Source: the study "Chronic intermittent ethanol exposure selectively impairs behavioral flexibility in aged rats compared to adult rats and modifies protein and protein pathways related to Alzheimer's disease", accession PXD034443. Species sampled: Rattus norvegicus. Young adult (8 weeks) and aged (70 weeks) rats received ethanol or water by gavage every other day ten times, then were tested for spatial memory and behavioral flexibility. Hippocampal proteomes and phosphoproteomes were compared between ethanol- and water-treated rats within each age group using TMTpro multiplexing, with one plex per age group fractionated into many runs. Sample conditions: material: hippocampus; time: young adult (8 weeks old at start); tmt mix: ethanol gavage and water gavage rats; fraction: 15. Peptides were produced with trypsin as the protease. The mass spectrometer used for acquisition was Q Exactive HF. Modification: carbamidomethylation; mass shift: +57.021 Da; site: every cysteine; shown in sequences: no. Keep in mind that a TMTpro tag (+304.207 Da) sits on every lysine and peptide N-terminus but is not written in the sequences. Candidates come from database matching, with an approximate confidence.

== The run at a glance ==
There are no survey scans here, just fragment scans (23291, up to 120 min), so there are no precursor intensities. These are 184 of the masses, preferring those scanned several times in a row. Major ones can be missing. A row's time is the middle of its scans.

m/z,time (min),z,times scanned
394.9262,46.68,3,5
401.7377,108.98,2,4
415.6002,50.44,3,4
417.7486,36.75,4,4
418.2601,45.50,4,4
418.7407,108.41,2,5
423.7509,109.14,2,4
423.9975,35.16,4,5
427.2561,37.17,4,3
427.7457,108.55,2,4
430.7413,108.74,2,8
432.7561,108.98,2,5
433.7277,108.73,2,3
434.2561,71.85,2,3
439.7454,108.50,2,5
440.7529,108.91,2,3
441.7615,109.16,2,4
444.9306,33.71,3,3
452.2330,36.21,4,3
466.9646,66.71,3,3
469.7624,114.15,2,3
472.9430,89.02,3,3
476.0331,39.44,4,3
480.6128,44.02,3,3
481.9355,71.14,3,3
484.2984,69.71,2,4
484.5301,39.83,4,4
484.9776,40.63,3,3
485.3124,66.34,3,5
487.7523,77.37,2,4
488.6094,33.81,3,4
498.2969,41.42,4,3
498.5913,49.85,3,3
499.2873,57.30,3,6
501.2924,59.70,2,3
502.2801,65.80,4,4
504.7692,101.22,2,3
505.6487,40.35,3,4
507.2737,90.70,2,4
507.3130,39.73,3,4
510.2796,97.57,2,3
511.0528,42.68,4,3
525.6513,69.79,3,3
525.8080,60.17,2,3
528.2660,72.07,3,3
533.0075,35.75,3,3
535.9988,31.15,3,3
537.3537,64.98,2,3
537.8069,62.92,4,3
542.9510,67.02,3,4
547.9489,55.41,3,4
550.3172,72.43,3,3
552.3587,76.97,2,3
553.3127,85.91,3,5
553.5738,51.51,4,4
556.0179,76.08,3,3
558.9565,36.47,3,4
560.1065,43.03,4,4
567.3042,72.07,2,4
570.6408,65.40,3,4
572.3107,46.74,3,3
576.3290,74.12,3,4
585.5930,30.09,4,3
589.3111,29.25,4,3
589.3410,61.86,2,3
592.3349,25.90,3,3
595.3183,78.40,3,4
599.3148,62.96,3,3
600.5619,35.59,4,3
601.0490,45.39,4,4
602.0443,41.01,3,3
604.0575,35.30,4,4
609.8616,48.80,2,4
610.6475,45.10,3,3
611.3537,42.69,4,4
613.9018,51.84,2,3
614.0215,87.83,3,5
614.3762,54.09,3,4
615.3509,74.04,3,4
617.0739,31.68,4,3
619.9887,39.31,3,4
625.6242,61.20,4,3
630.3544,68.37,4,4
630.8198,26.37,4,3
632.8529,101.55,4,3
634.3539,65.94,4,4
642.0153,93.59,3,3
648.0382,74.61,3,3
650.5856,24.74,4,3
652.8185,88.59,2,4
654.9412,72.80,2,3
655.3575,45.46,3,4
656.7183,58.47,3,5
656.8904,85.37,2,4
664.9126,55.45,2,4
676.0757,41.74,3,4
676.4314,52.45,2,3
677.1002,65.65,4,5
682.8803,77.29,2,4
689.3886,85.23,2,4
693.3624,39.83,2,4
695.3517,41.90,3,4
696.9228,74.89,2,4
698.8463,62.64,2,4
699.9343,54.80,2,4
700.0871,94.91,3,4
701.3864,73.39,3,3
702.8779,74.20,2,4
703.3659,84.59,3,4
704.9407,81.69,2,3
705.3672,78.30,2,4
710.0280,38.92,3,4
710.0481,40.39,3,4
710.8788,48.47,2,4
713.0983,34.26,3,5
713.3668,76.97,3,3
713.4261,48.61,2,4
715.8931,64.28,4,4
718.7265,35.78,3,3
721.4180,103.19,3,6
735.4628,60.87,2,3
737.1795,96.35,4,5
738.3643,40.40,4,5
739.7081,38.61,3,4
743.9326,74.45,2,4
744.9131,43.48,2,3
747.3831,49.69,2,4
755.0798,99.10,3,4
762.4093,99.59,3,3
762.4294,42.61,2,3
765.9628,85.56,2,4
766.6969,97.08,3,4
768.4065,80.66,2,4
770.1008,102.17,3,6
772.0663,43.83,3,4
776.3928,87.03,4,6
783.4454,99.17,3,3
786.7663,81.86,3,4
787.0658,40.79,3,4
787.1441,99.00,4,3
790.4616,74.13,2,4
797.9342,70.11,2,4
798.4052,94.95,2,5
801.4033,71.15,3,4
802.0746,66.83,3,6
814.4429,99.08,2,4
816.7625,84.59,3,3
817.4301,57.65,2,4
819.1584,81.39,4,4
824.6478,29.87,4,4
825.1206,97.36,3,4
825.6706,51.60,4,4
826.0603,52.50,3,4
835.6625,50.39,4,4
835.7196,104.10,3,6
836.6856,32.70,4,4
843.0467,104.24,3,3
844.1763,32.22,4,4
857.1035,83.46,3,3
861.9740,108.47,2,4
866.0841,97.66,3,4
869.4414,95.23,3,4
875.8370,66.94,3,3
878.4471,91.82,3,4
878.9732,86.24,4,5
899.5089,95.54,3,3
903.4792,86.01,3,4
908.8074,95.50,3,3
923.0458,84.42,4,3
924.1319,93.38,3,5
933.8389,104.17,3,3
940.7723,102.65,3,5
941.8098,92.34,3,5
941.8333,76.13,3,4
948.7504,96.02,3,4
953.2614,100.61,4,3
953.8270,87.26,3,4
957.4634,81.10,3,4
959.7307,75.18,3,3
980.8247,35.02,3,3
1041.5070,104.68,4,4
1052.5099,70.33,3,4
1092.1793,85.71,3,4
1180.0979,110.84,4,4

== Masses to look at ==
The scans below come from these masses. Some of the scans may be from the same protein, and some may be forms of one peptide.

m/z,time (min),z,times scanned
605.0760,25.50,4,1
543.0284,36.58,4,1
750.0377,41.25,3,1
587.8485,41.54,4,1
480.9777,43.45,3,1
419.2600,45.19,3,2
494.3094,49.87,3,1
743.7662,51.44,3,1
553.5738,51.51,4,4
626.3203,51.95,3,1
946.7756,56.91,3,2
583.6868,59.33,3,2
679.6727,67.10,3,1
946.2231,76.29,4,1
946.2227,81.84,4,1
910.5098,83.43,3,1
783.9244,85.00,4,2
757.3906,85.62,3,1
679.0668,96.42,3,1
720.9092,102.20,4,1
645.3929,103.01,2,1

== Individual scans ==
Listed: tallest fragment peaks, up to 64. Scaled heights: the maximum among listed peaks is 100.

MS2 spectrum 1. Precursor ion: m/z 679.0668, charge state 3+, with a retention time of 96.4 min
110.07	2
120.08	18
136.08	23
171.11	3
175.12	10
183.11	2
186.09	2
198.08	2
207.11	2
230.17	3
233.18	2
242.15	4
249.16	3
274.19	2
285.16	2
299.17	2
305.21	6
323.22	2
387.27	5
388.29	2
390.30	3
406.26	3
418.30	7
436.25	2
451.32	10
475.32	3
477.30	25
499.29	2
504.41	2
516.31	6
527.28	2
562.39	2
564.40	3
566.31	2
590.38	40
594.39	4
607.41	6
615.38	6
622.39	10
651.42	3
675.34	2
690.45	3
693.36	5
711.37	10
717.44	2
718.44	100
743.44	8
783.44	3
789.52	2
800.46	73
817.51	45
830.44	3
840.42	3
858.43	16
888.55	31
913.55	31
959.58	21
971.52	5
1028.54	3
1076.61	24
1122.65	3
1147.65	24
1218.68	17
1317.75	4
Peak labels:
ion	m/z
y1 +R	175.12
y2 +V	274.19
y3 +L	387.27
y4 +E	516.31
y5 +V	615.38
y6 +Q	743.44
y7 +G	800.46
y8 +L	913.55
y9 +Y	1076.61
y10 +A	1147.65
y11 +A	1218.68
y12 +V	1317.75
b1 +T	406.26
b2 +A	477.30
b3 +L	590.38
b4 +Q	718.44
b5 +V	817.51
b6 +A	888.55
b7 +A	959.58
b8 +Y	1122.65
y4-NH3	499.29
y7-NH3	783.44
a3	562.39
a4	690.45
a5	789.52
internal VA	171.11
internal GQ	186.09
internal LQ	242.15
internal GQV	285.16
internal QVA	299.17
imm Y	136.08
tag ion	305.21
Proposed peptides:
1. TALQVAAYLGQVELVR | confident
From: E3 ubiquitin-protein ligase MIB2 (Mib2, Q68LP1)

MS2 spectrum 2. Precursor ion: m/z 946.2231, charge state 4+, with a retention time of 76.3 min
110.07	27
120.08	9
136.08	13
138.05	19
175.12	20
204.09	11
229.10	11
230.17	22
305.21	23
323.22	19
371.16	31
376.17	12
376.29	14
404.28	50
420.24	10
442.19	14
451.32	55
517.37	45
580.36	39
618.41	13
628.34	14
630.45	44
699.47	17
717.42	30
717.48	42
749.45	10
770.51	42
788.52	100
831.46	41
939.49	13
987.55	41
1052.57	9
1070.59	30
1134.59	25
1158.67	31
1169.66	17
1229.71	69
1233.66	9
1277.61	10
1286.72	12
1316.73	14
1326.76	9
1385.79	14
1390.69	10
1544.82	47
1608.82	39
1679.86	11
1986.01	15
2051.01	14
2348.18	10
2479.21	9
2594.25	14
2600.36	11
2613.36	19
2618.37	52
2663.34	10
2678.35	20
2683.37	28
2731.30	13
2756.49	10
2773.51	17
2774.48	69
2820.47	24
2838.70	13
Peak labels:
ion	m/z
y1 +K	451.32
y5	939.49
y6 +I	1052.57
b3 +TLV	618.41
b4 +M	749.45
imm H	110.07
tag ion	305.21
Proposed peptides:
1. TLVMLDEQGEQLDRVEEGMN(deam)HINQDMK | possible
2. VLLSSILLQDHRQMTPACYCSISEPRCSR | unlikely
3. TLVMLDEQ(deam)GEQLDRVEEGMNHINQDMK | unlikely
4. TLVMLDEQGEQ(deam)LDRVEEGMNHINQDMK | unlikely
From: Isoform 2 of Synaptosomal-associated protein 25 (Snap25, P60881-2) (or a close relative), if the peptide is right

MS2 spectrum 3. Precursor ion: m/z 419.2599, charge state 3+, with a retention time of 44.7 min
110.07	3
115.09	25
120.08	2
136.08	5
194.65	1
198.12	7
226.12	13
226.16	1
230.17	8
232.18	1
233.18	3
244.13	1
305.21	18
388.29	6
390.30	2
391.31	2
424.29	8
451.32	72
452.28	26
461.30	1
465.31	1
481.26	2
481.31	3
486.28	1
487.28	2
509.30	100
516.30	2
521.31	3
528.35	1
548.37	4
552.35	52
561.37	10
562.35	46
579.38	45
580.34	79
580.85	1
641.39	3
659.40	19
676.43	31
Peak labels:
ion	m/z
y1 +K	451.32
y1 2+	226.16
y3 +AG	579.38
y4 +P	676.43
b3 +AFG	580.34
y3-H2O	561.37
y3-NH3	562.35
y4-NH3	659.40
a3	552.35
internal GPA	226.12
imm F	120.08
tag ion	305.21
Proposed peptides:
1. AFGPAGK | likely
From: Sodium-coupled neutral amino acid transporter 5 (Slc38a5, A2VCW5), if the peptide is right

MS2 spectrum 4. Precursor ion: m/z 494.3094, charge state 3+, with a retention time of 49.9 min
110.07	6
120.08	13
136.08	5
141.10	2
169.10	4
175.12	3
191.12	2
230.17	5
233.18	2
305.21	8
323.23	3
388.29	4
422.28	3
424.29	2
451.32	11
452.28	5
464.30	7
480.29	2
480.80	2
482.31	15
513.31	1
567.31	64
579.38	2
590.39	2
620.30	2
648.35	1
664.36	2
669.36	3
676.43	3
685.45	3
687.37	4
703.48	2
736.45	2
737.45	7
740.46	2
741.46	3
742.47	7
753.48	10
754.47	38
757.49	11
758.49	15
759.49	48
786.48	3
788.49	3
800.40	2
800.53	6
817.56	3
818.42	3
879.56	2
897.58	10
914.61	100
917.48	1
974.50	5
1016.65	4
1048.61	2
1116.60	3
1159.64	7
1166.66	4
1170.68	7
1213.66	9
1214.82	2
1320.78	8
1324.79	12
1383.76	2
Peak labels:
ion	m/z
y1 +K	451.32
y4 +PLR	817.56
y5 +P	914.61
b1 +F	452.28
b2 +D	567.31
b3 +P	664.36
y2-NH3	590.39
y3-NH3	703.48
y4-NH3	800.53
y5-NH3	897.58
a1	424.29
internal PPLR	464.30
imm F	120.08
tag ion	305.21
Proposed peptides:
1. FDPPLRK | probable
From: Mitogen-activated protein kinase kinase kinase kinase 3 (Map4k3, Q924I2)

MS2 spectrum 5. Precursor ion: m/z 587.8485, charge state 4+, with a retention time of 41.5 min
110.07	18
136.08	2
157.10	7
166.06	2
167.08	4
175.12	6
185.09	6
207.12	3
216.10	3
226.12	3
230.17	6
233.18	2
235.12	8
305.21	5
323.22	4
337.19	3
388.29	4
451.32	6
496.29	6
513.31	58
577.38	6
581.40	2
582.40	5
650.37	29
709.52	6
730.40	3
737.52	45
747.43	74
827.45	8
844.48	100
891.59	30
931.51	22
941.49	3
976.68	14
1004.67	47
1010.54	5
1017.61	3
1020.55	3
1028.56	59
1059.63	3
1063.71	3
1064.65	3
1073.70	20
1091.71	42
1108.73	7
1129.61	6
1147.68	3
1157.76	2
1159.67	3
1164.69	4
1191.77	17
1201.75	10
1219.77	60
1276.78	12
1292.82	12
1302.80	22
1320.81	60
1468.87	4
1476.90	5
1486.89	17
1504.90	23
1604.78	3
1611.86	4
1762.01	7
Peak labels:
ion	m/z
y1 +R	175.12
y4 +PQL	513.31
y5 +H	650.37
y6 +P	747.43
y7 +P	844.48
y8 +S	931.51
y9 +P	1028.56
y10 +T	1129.61
y15	1611.86
b1 +K	737.52
b3 +PG	891.59
b4 +L	1004.67
b5 +S	1091.71
b6 +Q	1219.77
b7 +T	1320.81
b9 +PS	1504.90
y4-NH3	496.29
y6-NH3	730.40
y7-NH3	827.45
b5-H2O	1073.70
b6-H2O	1201.75
b7-H2O	1302.80
b9-H2O	1486.89
a1	709.52
a4	976.68
a5	1063.71
a6	1191.77
a7	1292.82
a9	1476.90
internal PS-CO	157.10
internal PS-H2O	167.08
internal PS	185.09
internal PH-CO	207.12
internal SQ	216.10
internal PQ	226.12
internal PH	235.12
imm H	110.07
tag ion	305.21
Proposed peptides:
1. KPGLSQTPSPPHPQLR | confident
From: Cortactin-binding protein 2 (Cttnbp2, Q2IBD4)

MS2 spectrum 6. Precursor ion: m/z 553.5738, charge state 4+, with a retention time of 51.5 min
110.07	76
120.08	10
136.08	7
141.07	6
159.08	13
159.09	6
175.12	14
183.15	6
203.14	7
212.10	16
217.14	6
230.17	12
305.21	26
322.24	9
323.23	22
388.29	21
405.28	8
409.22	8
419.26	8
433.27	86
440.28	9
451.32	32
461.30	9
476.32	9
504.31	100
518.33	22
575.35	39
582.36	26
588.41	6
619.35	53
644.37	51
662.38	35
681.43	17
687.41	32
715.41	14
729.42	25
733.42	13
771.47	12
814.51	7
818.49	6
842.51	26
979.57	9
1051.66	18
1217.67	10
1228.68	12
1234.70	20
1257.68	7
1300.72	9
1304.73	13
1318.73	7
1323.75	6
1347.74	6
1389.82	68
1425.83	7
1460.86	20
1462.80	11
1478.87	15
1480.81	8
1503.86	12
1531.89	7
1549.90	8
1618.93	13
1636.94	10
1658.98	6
Peak labels:
ion	m/z
y1 +R	175.12
y3 +FS	409.22
y5 +PI	619.35
y6 +K	1051.66
y11	1478.87
y12 +A	1549.90
y13 +S	1636.94
b1 +Q	433.27
b2 +A	504.31
b3 +A	575.35
b4 +S	662.38
b5 +A	733.42
y10-H2O	1389.82
y11-H2O	1460.86
y12-H2O	1531.89
y13-H2O	1618.93
b4-H2O	644.37
b5-H2O	715.41
a1	405.28
a2	476.32
internal AS-H2O	141.07
internal AS	159.08
imm F	120.08
tag ion	305.21
Proposed peptides:
1. QAASAAST(-h2o)SVKPIFSR | unlikely
2. QAASAAS(-h2o)TSVKPIFSR | unlikely
3. QAASAASTS(-h2o)VKPIFSR | unlikely
The fragments leave the site open.
From: NADH dehydrogenase [ubiquinone] 1 alpha subcomplex subunit 6 (Ndufa6, D4A3V2)

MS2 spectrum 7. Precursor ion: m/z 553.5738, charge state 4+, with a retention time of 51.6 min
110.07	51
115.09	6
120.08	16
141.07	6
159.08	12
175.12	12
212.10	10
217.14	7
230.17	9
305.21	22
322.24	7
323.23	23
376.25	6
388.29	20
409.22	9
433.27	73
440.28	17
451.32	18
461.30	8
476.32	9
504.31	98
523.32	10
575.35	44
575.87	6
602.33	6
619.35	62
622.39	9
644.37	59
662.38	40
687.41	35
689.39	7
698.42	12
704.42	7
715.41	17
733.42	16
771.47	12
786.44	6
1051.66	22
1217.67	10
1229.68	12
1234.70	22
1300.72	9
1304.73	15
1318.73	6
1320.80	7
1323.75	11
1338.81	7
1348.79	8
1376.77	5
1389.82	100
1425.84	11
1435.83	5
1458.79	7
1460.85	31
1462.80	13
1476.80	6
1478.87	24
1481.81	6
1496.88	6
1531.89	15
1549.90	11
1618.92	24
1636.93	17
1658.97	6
Peak labels: -
Proposed peptides: no confident match

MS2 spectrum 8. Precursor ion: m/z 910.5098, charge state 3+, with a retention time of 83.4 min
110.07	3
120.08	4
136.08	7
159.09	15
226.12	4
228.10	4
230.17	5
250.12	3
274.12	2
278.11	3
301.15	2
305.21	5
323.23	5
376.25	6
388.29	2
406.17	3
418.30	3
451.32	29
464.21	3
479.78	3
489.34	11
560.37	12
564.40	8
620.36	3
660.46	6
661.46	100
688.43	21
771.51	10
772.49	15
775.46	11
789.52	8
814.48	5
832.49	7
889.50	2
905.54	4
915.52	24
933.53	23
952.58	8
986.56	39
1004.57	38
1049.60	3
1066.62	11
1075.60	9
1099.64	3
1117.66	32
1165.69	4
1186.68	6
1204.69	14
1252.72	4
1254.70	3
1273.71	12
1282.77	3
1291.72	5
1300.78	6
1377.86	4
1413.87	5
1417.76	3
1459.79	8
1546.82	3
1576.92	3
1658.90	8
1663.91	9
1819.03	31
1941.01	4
Peak labels:
ion	m/z
y1 +K	451.32
y2 +L	564.40
y3 +P	661.46
y4 +Q	789.52
y5 +Y	952.58
y6 +N	1066.62
y7 +V	1165.69
y8 +S	1252.72
b1 +A	376.25
b2 +I	489.34
b3 +A	560.37
b4 +Q	688.43
b5 +S	775.46
b6 +G	832.49
b7 +T	933.53
b8 +A	1004.57
b9 +I	1117.66
b10 +S	1204.69
b11 +S	1291.72
b14 +WSV	1663.91
b16 +NY	1941.01
y4-H2O	771.51
y4-NH3	772.49
y6-NH3	1049.60
b6-H2O	814.48
b7-H2O	915.52
b8-H2O	986.56
b9-H2O	1099.64
b10-H2O	1186.68
b11-H2O	1273.71
b12-H2O	1459.79
b13-H2O	1546.82
a7	905.54
internal QP	226.12
internal NY-CO	250.12
internal SW	274.12
internal NY	278.11
internal SVN	301.15
internal NYQ	406.17
internal SVNY	464.21
imm Y	136.08
imm W	159.09
tag ion	305.21
Proposed peptides:
1. AIAQSGTAISSWSVNYQPLK | confident
From: Neuroligin-2 (Nlgn2, Q62888)

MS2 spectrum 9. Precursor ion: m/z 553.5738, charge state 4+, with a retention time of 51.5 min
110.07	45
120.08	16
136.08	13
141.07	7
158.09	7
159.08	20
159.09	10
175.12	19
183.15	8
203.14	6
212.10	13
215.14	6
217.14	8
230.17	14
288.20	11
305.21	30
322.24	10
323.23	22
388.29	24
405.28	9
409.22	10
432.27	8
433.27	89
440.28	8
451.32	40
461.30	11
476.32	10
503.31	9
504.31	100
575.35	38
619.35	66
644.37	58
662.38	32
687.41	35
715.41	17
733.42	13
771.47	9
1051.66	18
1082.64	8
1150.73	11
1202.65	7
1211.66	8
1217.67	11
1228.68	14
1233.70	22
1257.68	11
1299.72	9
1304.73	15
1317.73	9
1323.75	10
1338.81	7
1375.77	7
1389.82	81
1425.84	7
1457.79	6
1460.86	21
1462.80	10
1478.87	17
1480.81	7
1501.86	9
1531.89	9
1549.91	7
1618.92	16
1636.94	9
Peak labels:
ion	m/z
y1 +R	175.12
y3 +FS	409.22
y5 +PI	619.35
y6 +K	1051.66
y7 +V	1150.73
y9 +TS	1338.81
y11 +AS(-h2o)	1478.87
y12 +A	1549.91
y13 +S	1636.94
b1 +Q	433.27
b2 +A	504.31
b3 +A	575.35
b4 +S	662.38
b5 +A	733.42
y1-NH3	158.09
y10-H2O	1389.82
y11-H2O	1460.86
y12-H2O	1531.89
y13-H2O	1618.92
b4-H2O	644.37
b5-H2O	715.41
a1	405.28
a2	476.32
internal AS(-h2o)	141.07
internal AS	159.08
internal AAS(-h2o)	212.10
imm F	120.08
tag ion	305.21
Proposed peptides:
1. QAASAAS(-h2o)TSVKPIFSR | possible
2. QAASAAST(-h2o)SVKPIFSR | unlikely
3. QAASAASTS(-h2o)VKPIFSR | unlikely
The fragments leave the site open.
From: NADH dehydrogenase [ubiquinone] 1 alpha subcomplex subunit 6 (Ndufa6, D4A3V2)

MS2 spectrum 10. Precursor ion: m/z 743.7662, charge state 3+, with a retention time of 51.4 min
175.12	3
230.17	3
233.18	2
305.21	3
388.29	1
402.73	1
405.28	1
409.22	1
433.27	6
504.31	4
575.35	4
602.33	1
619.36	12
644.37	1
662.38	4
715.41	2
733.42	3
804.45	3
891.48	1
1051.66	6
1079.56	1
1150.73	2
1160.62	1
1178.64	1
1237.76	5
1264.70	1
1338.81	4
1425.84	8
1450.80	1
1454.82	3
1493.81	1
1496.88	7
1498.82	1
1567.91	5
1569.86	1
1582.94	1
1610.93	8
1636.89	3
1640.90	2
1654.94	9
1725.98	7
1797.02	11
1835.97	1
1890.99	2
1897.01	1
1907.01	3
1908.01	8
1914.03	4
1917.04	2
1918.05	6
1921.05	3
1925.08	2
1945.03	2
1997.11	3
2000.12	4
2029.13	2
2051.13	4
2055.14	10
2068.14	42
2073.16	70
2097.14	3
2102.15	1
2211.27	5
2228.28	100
Peak labels:
ion	m/z
y1 +R	175.12
y3 +FS	409.22
y5 +PI	619.36
y6 +K	1051.66
y7 +V	1150.73
y8 +S	1237.76
y9 +T	1338.81
y10 +S	1425.84
y11 +A	1496.88
y12 +A	1567.91
y13 +S	1654.94
y14 +A	1725.98
y15 +A	1797.02
b1 +Q	433.27
b2 +A	504.31
b3 +A	575.35
b4 +S	662.38
b5 +A	733.42
b6 +A	804.45
b7 +S	891.48
b9 +TS	1079.56
b10 +V	1178.64
b11 +K	1610.93
y5-NH3	602.33
b4-H2O	644.37
b5-H2O	715.41
b10-H2O	1160.62
a1	405.28
a11	1582.94
tag ion	305.21
Proposed peptides:
1. QAASAASTSVKPIFSR | confident
From: NADH dehydrogenase [ubiquinone] 1 alpha subcomplex subunit 6 (Ndufa6, D4A3V2)

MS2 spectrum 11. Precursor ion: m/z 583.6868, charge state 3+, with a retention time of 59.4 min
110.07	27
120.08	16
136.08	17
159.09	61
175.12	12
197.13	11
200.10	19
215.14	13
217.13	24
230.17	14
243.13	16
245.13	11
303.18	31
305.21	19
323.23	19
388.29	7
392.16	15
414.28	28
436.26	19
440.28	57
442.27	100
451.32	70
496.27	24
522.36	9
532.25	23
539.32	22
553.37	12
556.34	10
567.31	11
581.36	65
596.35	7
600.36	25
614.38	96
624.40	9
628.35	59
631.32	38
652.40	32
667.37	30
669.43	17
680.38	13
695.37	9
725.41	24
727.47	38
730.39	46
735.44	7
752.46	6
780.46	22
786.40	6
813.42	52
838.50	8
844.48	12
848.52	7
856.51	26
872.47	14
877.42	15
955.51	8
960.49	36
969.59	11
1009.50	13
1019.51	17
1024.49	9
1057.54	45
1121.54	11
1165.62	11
Peak labels:
ion	m/z
y1 +K	451.32
y2 +Y	614.38
y3 +I	727.47
y4 +E	856.51
y5 +L	969.59
b2 +LY	581.36
b3 +A	652.40
b4 +Q	780.46
y4-H2O	838.50
a2	553.37
a3	624.40
a4	752.46
imm Y	136.08
tag ion	305.21
Proposed peptides:
1. LYAQLEIYK | confident
From: Metabotropic glycine receptor (Gpr158, D4A6L0)

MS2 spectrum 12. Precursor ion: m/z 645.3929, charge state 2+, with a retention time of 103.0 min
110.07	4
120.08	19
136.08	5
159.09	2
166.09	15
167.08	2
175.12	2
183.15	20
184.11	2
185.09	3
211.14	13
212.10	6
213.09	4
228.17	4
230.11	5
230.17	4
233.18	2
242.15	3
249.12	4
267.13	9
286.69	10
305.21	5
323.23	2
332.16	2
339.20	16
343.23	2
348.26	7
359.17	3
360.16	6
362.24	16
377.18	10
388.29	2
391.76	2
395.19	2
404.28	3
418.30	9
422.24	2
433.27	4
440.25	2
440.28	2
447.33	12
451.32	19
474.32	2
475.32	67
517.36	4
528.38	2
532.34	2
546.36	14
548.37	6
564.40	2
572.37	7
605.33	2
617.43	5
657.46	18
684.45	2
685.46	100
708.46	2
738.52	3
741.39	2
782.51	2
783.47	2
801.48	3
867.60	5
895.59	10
Peak labels:
ion	m/z
y1 +F	166.09
y2 +T	267.13
y3 +Q	395.19
y5 +PI	605.33
b1 +G	362.24
b2 +I	475.32
b3 +P	572.37
b4 +L	685.46
b5 +P	782.51
b6 +I	895.59
y2-H2O	249.12
y3-H2O	377.18
a2	447.33
a4	657.46
a6	867.60
internal IP-CO	183.15
internal IP	211.14
internal QT-H2O	212.10
internal QT	230.11
internal IQ	242.15
internal PIQ	339.20
internal PIQT	440.25
imm F	120.08
tag ion	305.21
Proposed peptides:
1. GIPLPIQTF | confident
From: Unc-80 homolog, NALCN channel complex subunit (Unc80, D3ZXX3)

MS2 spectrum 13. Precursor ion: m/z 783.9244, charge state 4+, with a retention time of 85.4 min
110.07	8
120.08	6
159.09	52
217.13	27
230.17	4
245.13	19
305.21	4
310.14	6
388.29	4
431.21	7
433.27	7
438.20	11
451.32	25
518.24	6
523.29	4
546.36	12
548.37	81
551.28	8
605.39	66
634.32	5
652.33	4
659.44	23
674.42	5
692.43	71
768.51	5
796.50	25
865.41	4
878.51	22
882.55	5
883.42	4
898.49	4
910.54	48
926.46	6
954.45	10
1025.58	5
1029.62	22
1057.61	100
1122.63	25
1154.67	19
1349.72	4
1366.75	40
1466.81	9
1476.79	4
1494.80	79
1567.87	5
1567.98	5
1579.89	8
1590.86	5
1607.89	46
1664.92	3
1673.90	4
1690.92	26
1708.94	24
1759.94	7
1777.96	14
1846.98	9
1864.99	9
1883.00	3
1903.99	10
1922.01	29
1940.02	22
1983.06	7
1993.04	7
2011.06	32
Peak labels:
ion	m/z
y1 +K	451.32
y2 +P	548.37
y3 +G	605.39
y4 +S	692.43
y5 +W	878.51
y6 +F	1025.58
y7 +P	1122.63
b1 +Q	433.27
b2 +L	546.36
b3 +L	659.44
b4 +H	796.50
b5 +N	910.54
b6 +F	1057.61
b7 +P	1154.67
b9 +PD	1366.75
b10 +Q	1494.80
b11 +L	1607.89
b12 +T	1708.94
b13 2+ +S	898.49
b14 +S	1883.00
b15 +G	1940.02
b16 +A	2011.06
y4-H2O	674.42
b9-NH3	1349.72
b10-H2O	1476.79
b11-NH3	1590.86
b12-H2O	1690.92
b13-H2O	1777.96
b14-H2O	1864.99
b15-H2O	1922.01
b16-H2O	1993.04
a4	768.51
a5	882.55
a6	1029.62
a10	1466.81
a11	1579.89
a16	1983.06
internal FP-CO	217.13
internal FP	245.13
internal PPD	310.14
internal PFW	431.21
internal PPDQ	438.20
internal PFWS	518.24
internal PPDQL	551.28
internal PPDQLT	652.33
imm H	110.07
imm F	120.08
imm W	159.09
tag ion	305.21
Proposed peptides:
1. QLLHNFPPDQLTSSGAPFWSGPK | confident
From: Ubiquitin-like modifier-activating enzyme 1 (Uba1, Q5U300)

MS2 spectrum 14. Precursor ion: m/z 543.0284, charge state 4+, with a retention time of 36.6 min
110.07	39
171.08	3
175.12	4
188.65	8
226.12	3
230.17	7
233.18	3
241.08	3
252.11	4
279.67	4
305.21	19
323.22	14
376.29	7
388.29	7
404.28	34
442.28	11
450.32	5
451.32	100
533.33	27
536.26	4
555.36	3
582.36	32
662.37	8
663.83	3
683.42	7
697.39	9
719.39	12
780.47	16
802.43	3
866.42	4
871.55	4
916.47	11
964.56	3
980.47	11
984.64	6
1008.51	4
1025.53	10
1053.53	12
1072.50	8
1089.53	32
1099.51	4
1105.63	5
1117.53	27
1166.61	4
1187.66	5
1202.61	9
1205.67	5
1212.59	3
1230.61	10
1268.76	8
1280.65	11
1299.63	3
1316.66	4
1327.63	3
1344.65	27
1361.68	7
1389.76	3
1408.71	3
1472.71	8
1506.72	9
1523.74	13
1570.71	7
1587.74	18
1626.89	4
Peak labels:
ion	m/z
y1 +K	451.32
y2 +M	582.36
y3 +D	697.39
b1 +V	404.28
b2 +E	533.33
b3 +E	662.37
b4 +G	719.39
b5 +M(ox)	866.42
b6 +N	980.47
b7 +H	1117.53
b8 +I	1230.61
b9 +N	1344.65
b10 +Q	1472.71
b11 +D	1587.74
b5-CH4SO	802.43
b6-CH4SO	916.47
b7-CH4SO	1053.53
b7-H2O	1099.51
b8-CH4SO	1166.61
b8-H2O	1212.59
b9-CH4SO	1280.65
b9-NH3	1327.63
b9-H2O 2+	663.83
b10-CH4SO	1408.71
b11-CH4SO	1523.74
b11-NH3	1570.71
a1	376.29
a7	1089.53
a8	1202.61
a9	1316.66
internal NH	252.11
imm H	110.07
tag ion	305.21
Proposed peptides:
1. VEEGM(ox)NHINQDMK | confident
From: Isoform 2 of Synaptosomal-associated protein 25 (Snap25, P60881-2) (or a close relative)

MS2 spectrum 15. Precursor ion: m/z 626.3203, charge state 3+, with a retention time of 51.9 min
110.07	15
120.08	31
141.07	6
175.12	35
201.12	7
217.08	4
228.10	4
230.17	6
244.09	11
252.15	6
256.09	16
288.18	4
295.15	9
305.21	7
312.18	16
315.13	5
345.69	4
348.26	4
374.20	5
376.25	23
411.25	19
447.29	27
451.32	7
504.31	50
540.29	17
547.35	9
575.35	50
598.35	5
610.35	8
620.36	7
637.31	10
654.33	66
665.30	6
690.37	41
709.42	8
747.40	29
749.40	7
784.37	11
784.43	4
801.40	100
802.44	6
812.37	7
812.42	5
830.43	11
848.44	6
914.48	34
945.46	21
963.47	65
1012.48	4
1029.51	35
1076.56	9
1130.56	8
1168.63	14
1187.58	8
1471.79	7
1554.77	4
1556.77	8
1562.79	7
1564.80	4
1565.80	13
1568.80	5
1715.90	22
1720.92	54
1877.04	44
Peak labels:
ion	m/z
y1 +R	175.12
y2 +H	312.18
y3 +V	411.25
y4 +E	540.29
y5 +N	654.33
y6 +F	801.40
y7 +L	914.48
y8 +D	1029.51
y9 +T	1130.56
y10 +G	1187.58
b1 +A	376.25
b2 +A	447.29
b3 +G	504.31
b4 +A	575.35
b5 +D	690.37
b6 +G	747.40
b7 +T	848.44
b8 +D	963.47
b9 +L	1076.56
y2-NH3	295.15
y5-NH3	637.31
y6-NH3	784.37
y8-NH3	1012.48
b7-H2O	830.43
b8-H2O	945.46
a1	348.26
a4	547.35
internal TD	217.08
internal NE	244.09
internal AGAD	315.13
imm H	110.07
imm F	120.08
tag ion	305.21
Proposed peptides:
1. AAGADGTDLFNEVHR | confident
From: Cytochrome b5 reductase 4 (Cyb5r4, Q68EJ0)

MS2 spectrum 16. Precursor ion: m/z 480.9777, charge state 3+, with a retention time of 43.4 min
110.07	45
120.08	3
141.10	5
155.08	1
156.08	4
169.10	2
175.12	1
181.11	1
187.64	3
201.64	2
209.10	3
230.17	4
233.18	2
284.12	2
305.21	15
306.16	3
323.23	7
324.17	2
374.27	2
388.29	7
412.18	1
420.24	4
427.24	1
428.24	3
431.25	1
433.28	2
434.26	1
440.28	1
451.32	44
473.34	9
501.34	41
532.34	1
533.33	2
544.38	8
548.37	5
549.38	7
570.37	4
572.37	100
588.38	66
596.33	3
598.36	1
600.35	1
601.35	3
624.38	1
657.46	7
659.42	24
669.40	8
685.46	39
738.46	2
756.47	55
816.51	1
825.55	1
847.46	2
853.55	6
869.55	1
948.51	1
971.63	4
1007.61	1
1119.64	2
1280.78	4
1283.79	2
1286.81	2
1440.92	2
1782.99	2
Peak labels:
ion	m/z
y1 +K	451.32
y2 +H	588.38
y3 +A	659.42
y4 +P	756.47
y5 +I	869.55
b2 +PV	501.34
b3 +A	572.37
b4 +I	685.46
b6 +PA	853.55
y2-H2O	570.37
y4-H2O	738.46
a1	374.27
a2	473.34
a3	544.38
a4	657.46
a6	825.55
prec	1440.92
internal PA-CO	141.10
internal PA	169.10
internal AH-CO	181.11
internal AH	209.10
internal PAH	306.16
imm H	110.07
tag ion	305.21
Proposed peptides:
1. PVAIPAHK | confident
From: Mitogen-activated protein kinase kinase kinase kinase 3 (Map4k3, Q924I2)

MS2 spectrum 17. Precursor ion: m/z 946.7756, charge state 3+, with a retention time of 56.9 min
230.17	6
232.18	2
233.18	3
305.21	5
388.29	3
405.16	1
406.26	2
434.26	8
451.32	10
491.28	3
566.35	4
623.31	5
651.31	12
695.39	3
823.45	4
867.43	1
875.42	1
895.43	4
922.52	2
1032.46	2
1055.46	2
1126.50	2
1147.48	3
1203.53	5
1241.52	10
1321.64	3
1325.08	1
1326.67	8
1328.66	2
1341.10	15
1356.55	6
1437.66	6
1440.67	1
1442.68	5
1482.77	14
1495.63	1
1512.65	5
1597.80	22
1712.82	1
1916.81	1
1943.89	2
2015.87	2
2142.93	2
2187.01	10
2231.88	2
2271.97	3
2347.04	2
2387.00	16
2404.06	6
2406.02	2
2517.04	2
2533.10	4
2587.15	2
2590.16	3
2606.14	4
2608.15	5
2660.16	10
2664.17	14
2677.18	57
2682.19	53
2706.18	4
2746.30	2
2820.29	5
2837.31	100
Peak labels:
ion	m/z
y1 +K	451.32
y2 +D	566.35
y3 +E	695.39
y4 +Q	823.45
y5 +V	922.52
y8 +PCF	1326.67
y9 +R	1482.77
y10 +D	1597.80
y11 +D	1712.82
y13 +CA	1943.89
b1 +E	434.26
b2 +G	491.28
b3 +C	651.31
b5 +PF	895.43
b6 +C	1055.46
b7 +A	1126.50
b8 +D	1241.52
b9 +D	1356.55
b10 +R	1512.65
b13 +PCF	1916.81
b14 +V	2015.87
b10-NH3	1495.63
a1	406.26
a3	623.31
a5	867.43
internal CPF	405.16
tag ion	305.21
Proposed peptides:
1. EGCPFCADDRPCFVQEDK | confident
From: Metabotropic glycine receptor (Gpr158, D4A6L0)

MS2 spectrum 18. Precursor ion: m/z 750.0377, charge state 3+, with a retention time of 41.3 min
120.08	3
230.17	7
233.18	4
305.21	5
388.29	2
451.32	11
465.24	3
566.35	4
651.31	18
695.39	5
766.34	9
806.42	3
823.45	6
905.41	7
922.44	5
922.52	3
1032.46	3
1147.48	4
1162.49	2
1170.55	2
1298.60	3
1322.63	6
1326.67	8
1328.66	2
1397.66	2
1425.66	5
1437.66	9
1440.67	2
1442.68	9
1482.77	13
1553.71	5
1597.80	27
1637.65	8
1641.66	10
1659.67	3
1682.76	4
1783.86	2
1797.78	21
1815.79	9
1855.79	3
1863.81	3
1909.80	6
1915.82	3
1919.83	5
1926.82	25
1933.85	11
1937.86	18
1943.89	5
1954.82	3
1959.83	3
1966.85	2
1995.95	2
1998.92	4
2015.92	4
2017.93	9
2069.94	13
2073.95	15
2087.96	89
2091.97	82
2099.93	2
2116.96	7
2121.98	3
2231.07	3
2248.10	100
Compared with scan 17, the neutral mass is about 590.21 Da lighter. The peaks in common include scan 17's y1, y2, y3, y4, y5, y8, y9 and y10. Moved by the same mass: that scan's b6 to 465.24 (b1 here), b8 to 651.31 (b3 here), b9 to 766.34 (b4 here), b10 to 922.44 (b5 here), b14 to 1425.66 (b9 here).
Peak labels:
ion	m/z
y1 +K	451.32
y2 +D	566.35
y3 +E	695.39
y4 +Q	823.45
y5 +V	922.52
y8 +PCF	1326.67
y9 +R	1482.77
y10 +D	1597.80
y12 +AD	1783.86
b1 +C	465.24
b3 +AD	651.31
b4 +D	766.34
b5 +R	922.44
b9	1425.66
b10 +Q	1553.71
b11 +E	1682.76
b12 +D	1797.78
y4-NH3	806.42
b5-NH3	905.41
b7-NH3	1162.49
a9	1397.66
prec	2248.10
imm F	120.08
tag ion	305.21
Proposed peptides:
1. CADDRPCFVQEDK | confident
From: Metabotropic glycine receptor (Gpr158, D4A6L0)

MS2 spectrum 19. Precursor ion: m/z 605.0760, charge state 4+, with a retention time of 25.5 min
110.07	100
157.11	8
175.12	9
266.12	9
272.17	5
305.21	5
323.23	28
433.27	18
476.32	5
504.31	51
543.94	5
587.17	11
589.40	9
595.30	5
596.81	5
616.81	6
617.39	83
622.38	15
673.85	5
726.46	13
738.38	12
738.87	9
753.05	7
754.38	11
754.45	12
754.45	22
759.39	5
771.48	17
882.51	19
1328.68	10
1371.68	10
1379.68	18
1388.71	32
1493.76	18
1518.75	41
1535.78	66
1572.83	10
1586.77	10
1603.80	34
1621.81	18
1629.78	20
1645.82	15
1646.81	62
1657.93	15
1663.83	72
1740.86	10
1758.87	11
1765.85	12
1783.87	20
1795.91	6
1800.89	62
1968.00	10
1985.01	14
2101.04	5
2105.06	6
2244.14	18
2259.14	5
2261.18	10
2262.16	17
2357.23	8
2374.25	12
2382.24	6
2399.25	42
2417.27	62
Peak labels:
ion	m/z
y1 +R	175.12
y2 +P	272.17
y5 +PPR	622.38
y12	1535.78
y13 +Q	1663.83
y14 +H	1800.89
y16 +AL	1985.01
b1 +Q	433.27
b2 +A	504.31
b3 +L	617.39
b4 +H	754.45
b5 +Q	882.51
b9	1388.71
b12 +HNR	1795.91
y1-H2O	157.11
y12-NH3	1518.75
y13-NH3	1646.81
y14-NH3	1783.87
y16-NH3	1968.00
b9-NH3	1371.68
b10-H2O 2+	754.38
a2	476.32
a3	589.40
a4	726.46
prec	2417.27
internal HQ	266.12
imm H	110.07
tag ion	305.21
Proposed peptides:
1. QALHQFCAQHNRPPRPR | confident
From: Ubiquitin-like modifier-activating enzyme 1 (Uba1, Q5U300)

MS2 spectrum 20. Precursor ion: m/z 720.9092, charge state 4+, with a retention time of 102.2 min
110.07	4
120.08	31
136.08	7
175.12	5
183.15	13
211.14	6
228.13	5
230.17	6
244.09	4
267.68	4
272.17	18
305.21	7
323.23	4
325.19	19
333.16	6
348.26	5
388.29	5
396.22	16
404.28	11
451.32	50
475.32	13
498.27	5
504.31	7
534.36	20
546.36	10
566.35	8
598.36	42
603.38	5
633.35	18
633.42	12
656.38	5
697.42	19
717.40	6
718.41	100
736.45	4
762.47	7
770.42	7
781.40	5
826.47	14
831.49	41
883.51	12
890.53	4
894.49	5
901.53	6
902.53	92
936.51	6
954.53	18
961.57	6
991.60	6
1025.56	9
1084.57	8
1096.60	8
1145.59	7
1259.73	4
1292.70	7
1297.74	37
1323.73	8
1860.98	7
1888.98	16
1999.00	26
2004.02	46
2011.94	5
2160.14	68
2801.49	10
Peak labels:
ion	m/z
y1 +K	451.32
y2 +M(ox)	598.36
y3 +V	697.42
y4 +E	826.47
y5 +Q	954.53
y6 +A	1025.56
y7 +A	1096.60
y10 +GGL	1323.73
b1 +V	404.28
b2 +A	475.32
b3 +A	546.36
b4 +G	603.38
b5 +D	718.41
b6 +L	831.49
b7 +A	902.53
b11	1297.74
y2-CH4SO	534.36
y3-CH4SO	633.42
y4-CH4SO	762.47
y5-CH4SO	890.53
y5-H2O	936.51
y6-CH4SO	961.57
y10-CH4SO	1259.73
internal PI-CO	183.15
internal PI	211.14
internal IN	228.13
internal AGD	244.09
internal PIN	325.19
internal NAF	333.16
internal APIN	396.22
internal PINAFI	656.38
imm F	120.08
tag ion	305.21
Proposed peptides:
1. VAAGDLAPINAFIGGLAAQEVM(ox)K | confident
From: Ubiquitin-like modifier-activating enzyme 1 (Uba1, Q5U300)

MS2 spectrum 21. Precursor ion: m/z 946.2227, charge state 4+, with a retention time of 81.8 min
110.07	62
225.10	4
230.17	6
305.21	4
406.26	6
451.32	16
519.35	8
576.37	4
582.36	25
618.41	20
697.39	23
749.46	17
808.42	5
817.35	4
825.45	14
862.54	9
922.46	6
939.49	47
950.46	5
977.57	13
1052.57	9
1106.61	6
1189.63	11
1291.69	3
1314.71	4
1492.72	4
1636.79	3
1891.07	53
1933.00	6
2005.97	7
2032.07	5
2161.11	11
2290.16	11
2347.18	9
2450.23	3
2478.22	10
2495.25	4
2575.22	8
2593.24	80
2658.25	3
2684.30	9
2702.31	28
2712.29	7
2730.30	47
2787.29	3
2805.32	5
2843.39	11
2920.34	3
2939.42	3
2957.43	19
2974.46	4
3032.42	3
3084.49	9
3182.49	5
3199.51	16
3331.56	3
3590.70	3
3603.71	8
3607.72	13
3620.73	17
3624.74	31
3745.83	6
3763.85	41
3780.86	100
Compared with scan 14, the neutral mass is about 1612.78 Da heavier. Shared peaks include that scan's y1, y2 and y3. Moved by the same mass: that scan's b6 to 2593.24 (b20 here), b7 to 2730.30 (b21 here), b8 to 2843.39 (b22 here), b9 to 2957.43 (b23 here).
Peak labels:
ion	m/z
y1 +K	451.32
y2 +M	582.36
y3 +D	697.39
y4 +Q	825.45
y5 +N	939.49
y6 +I	1052.57
y7 +H	1189.63
y10 +GMN(deam)	1492.72
y14	2005.97
y21	2805.32
y22 +D	2920.34
b1 +T	406.26
b2 +L	519.35
b3 +V	618.41
b4 +M	749.46
b5 +L	862.54
b6 +D	977.57
b7 +E	1106.61
b9 +QG	1291.69
b14	1933.00
b15 +V	2032.07
b16 +E	2161.11
b17 +E	2290.16
b18 +G	2347.18
b19 +M	2478.22
b20 +N(deam)	2593.24
b21 +H	2730.30
b22 +I	2843.39
b23 +N	2957.43
b26 +QDM	3331.56
y4-NH3	808.42
y5-NH3	922.46
y20-H2O	2658.25
y21-H2O	2787.29
b20-H2O	2575.22
b21-H2O	2712.29
b23-H2O	2939.42
b25-H2O	3182.49
a19	2450.23
a21	2702.31
imm H	110.07
tag ion	305.21
Proposed peptides:
1. TLVMLDEQGEQLDRVEEGMN(deam)HINQDMK | confident
From: Isoform 2 of Synaptosomal-associated protein 25 (Snap25, P60881-2) (or a close relative)

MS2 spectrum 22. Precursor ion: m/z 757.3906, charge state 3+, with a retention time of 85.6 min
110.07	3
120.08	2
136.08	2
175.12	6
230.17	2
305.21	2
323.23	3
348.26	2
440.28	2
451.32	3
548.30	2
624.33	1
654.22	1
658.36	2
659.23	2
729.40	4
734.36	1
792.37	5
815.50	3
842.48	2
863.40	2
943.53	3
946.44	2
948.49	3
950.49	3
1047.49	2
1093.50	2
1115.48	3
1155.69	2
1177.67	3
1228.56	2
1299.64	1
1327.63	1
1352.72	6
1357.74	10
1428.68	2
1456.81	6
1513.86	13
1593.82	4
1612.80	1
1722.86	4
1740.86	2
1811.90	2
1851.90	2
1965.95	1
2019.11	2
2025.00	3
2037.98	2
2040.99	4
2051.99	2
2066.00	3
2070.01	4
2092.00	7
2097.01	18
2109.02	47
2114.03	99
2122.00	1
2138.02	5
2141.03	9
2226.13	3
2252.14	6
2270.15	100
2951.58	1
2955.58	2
Peak labels:
ion	m/z
y1 +R	175.12
y6	658.36
y7 +A	729.40
y8 +L	842.48
y9 +T	943.53
y11 +LV	1155.69
y15	1593.82
y16 +E	1722.86
y17 +E	1851.90
b2 +NE	548.30
b4 +ED	792.37
b5 +A	863.40
b7 +TE(na)	1115.48
b8 +L	1228.56
b9 +V	1327.63
b10 +T	1428.68
b12 +LA	1612.80
b13 +Q	1740.86
b14 +A	1811.90
b16 +VN	2025.00
b6-H2O	946.44
a9	1299.64
prec	2270.15
tag ion	305.21
Proposed peptides:
1. NEEDATELVTLAQAVNAR and a sodium ion in place of a proton (+21.982 Da), position not fixed by the fragments | possible
From: Ubiquitin-like modifier-activating enzyme 1 (Uba1, Q5U300), if the peptide is right

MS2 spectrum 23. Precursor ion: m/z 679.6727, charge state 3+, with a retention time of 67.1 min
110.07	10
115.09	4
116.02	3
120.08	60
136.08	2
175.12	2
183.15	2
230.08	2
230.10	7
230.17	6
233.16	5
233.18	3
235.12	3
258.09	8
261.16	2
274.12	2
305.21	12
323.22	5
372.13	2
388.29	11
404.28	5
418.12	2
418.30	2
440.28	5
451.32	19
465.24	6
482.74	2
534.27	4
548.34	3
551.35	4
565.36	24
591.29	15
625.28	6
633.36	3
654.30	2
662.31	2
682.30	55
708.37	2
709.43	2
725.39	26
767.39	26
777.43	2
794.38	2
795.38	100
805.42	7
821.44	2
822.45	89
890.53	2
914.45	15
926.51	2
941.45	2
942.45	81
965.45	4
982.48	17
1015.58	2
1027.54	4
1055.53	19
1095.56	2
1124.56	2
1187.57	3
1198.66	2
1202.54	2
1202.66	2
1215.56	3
Peak labels:
ion	m/z
y1 +K	451.32
y2 +N	565.36
y3 +C	725.39
y4 +P	822.45
y5 +C	982.48
y6 +I	1095.56
b1 +C	465.24
b2 +C	625.28
b3 +G	682.30
b4 +L	795.38
b5 +F	942.45
b6 +I	1055.53
b7 +C	1215.56
y2-NH3	548.34
y3-NH3	708.37
y4-NH3	805.42
y5-NH3	965.45
a3	654.30
a4	767.39
a5	914.45
a6	1027.54
a7	1187.57
internal CP-CO	230.10
internal LF-CO	233.16
internal CP	258.09
internal LF	261.16
internal IC	274.12
internal PCN	372.13
internal CPC	418.12
imm F	120.08
tag ion	305.21
Proposed peptides:
1. CCGLFICPCNK | confident
From: Isoform 2 of Synaptosomal-associated protein 25 (Snap25, P60881-2) (or a close relative)

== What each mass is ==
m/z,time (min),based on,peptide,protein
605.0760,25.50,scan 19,QALHQFCAQHNRPPRPR,Uba1
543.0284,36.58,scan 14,VEEGM(ox)NHINQDMK,Snap25 (or a close relative)
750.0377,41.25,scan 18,CADDRPCFVQEDK,Gpr158
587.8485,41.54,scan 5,KPGLSQTPSPPHPQLR,Cttnbp2
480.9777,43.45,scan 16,PVAIPAHK,Map4k3
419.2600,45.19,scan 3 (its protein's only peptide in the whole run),AFGPAGK (uncertain),"Slc38a5, if the peptide is right (rests on one peptide)"
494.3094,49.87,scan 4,FDPPLRK,Map4k3
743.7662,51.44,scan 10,QAASAASTSVKPIFSR,Ndufa6
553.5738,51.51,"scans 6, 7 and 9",QAASAAS(-h2o)TSVKPIFSR (site uncertain),Ndufa6
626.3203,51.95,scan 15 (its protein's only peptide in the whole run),AAGADGTDLFNEVHR,Cyb5r4 (rests on one peptide)
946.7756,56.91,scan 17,EGCPFCADDRPCFVQEDK,Gpr158
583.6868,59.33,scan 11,LYAQLEIYK,Gpr158
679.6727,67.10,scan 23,CCGLFICPCNK,Snap25 (or a close relative)
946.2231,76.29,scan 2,TLVMLDEQGEQLDRVEEGMN(deam)HINQDMK (only a guess),"Snap25 (or a close relative), if the peptide is right"
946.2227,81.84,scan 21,TLVMLDEQGEQLDRVEEGMN(deam)HINQDMK,Snap25 (or a close relative)
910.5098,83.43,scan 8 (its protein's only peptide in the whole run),AIAQSGTAISSWSVNYQPLK,Nlgn2 (rests on one peptide)
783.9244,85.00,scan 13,QLLHNFPPDQLTSSGAPFWSGPK,Uba1
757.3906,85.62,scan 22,"NEEDATELVTLAQAVNAR, carrying a sodium ion in place of a proton (+21.982 Da) at an undetermined site (only a guess)","Uba1, if the peptide is right"
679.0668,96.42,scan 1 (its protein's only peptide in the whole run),TALQVAAYLGQVELVR,Mib2 (rests on one peptide)
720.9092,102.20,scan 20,VAAGDLAPINAFIGGLAAQEVM(ox)K,Uba1
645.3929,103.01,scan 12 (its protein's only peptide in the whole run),GIPLPIQTF,Unc80 (rests on one peptide)

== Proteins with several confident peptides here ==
- Scans 4 and 16: 2 peptides of Mitogen-activated protein kinase kinase kinase kinase 3 (Map4k3, Q924I2). These scans cover residues 338-344 and 622-629 of its 873 residues.
- Scans 11, 17 and 18: 3 peptides of Metabotropic glycine receptor (Gpr158, D4A6L0). These scans cover residues 397-414 and 721-729 of its 1202 residues.
- Scans 13, 19 and 20: 3 peptides of Ubiquitin-like modifier-activating enzyme 1 (Uba1, Q5U300). These scans cover residues 334-350, 389-411 and 724-746 of its 1058 residues. Scan 22 may belong here too.
- Scans 14, 21 and 23: 3 peptides of Isoform 2 of Synaptosomal-associated protein 25 (Snap25, P60881-2). These scans cover residues 46-72 and 84-94 of its 206 residues. Each could also come from a close relative. Scan 2 may belong here too.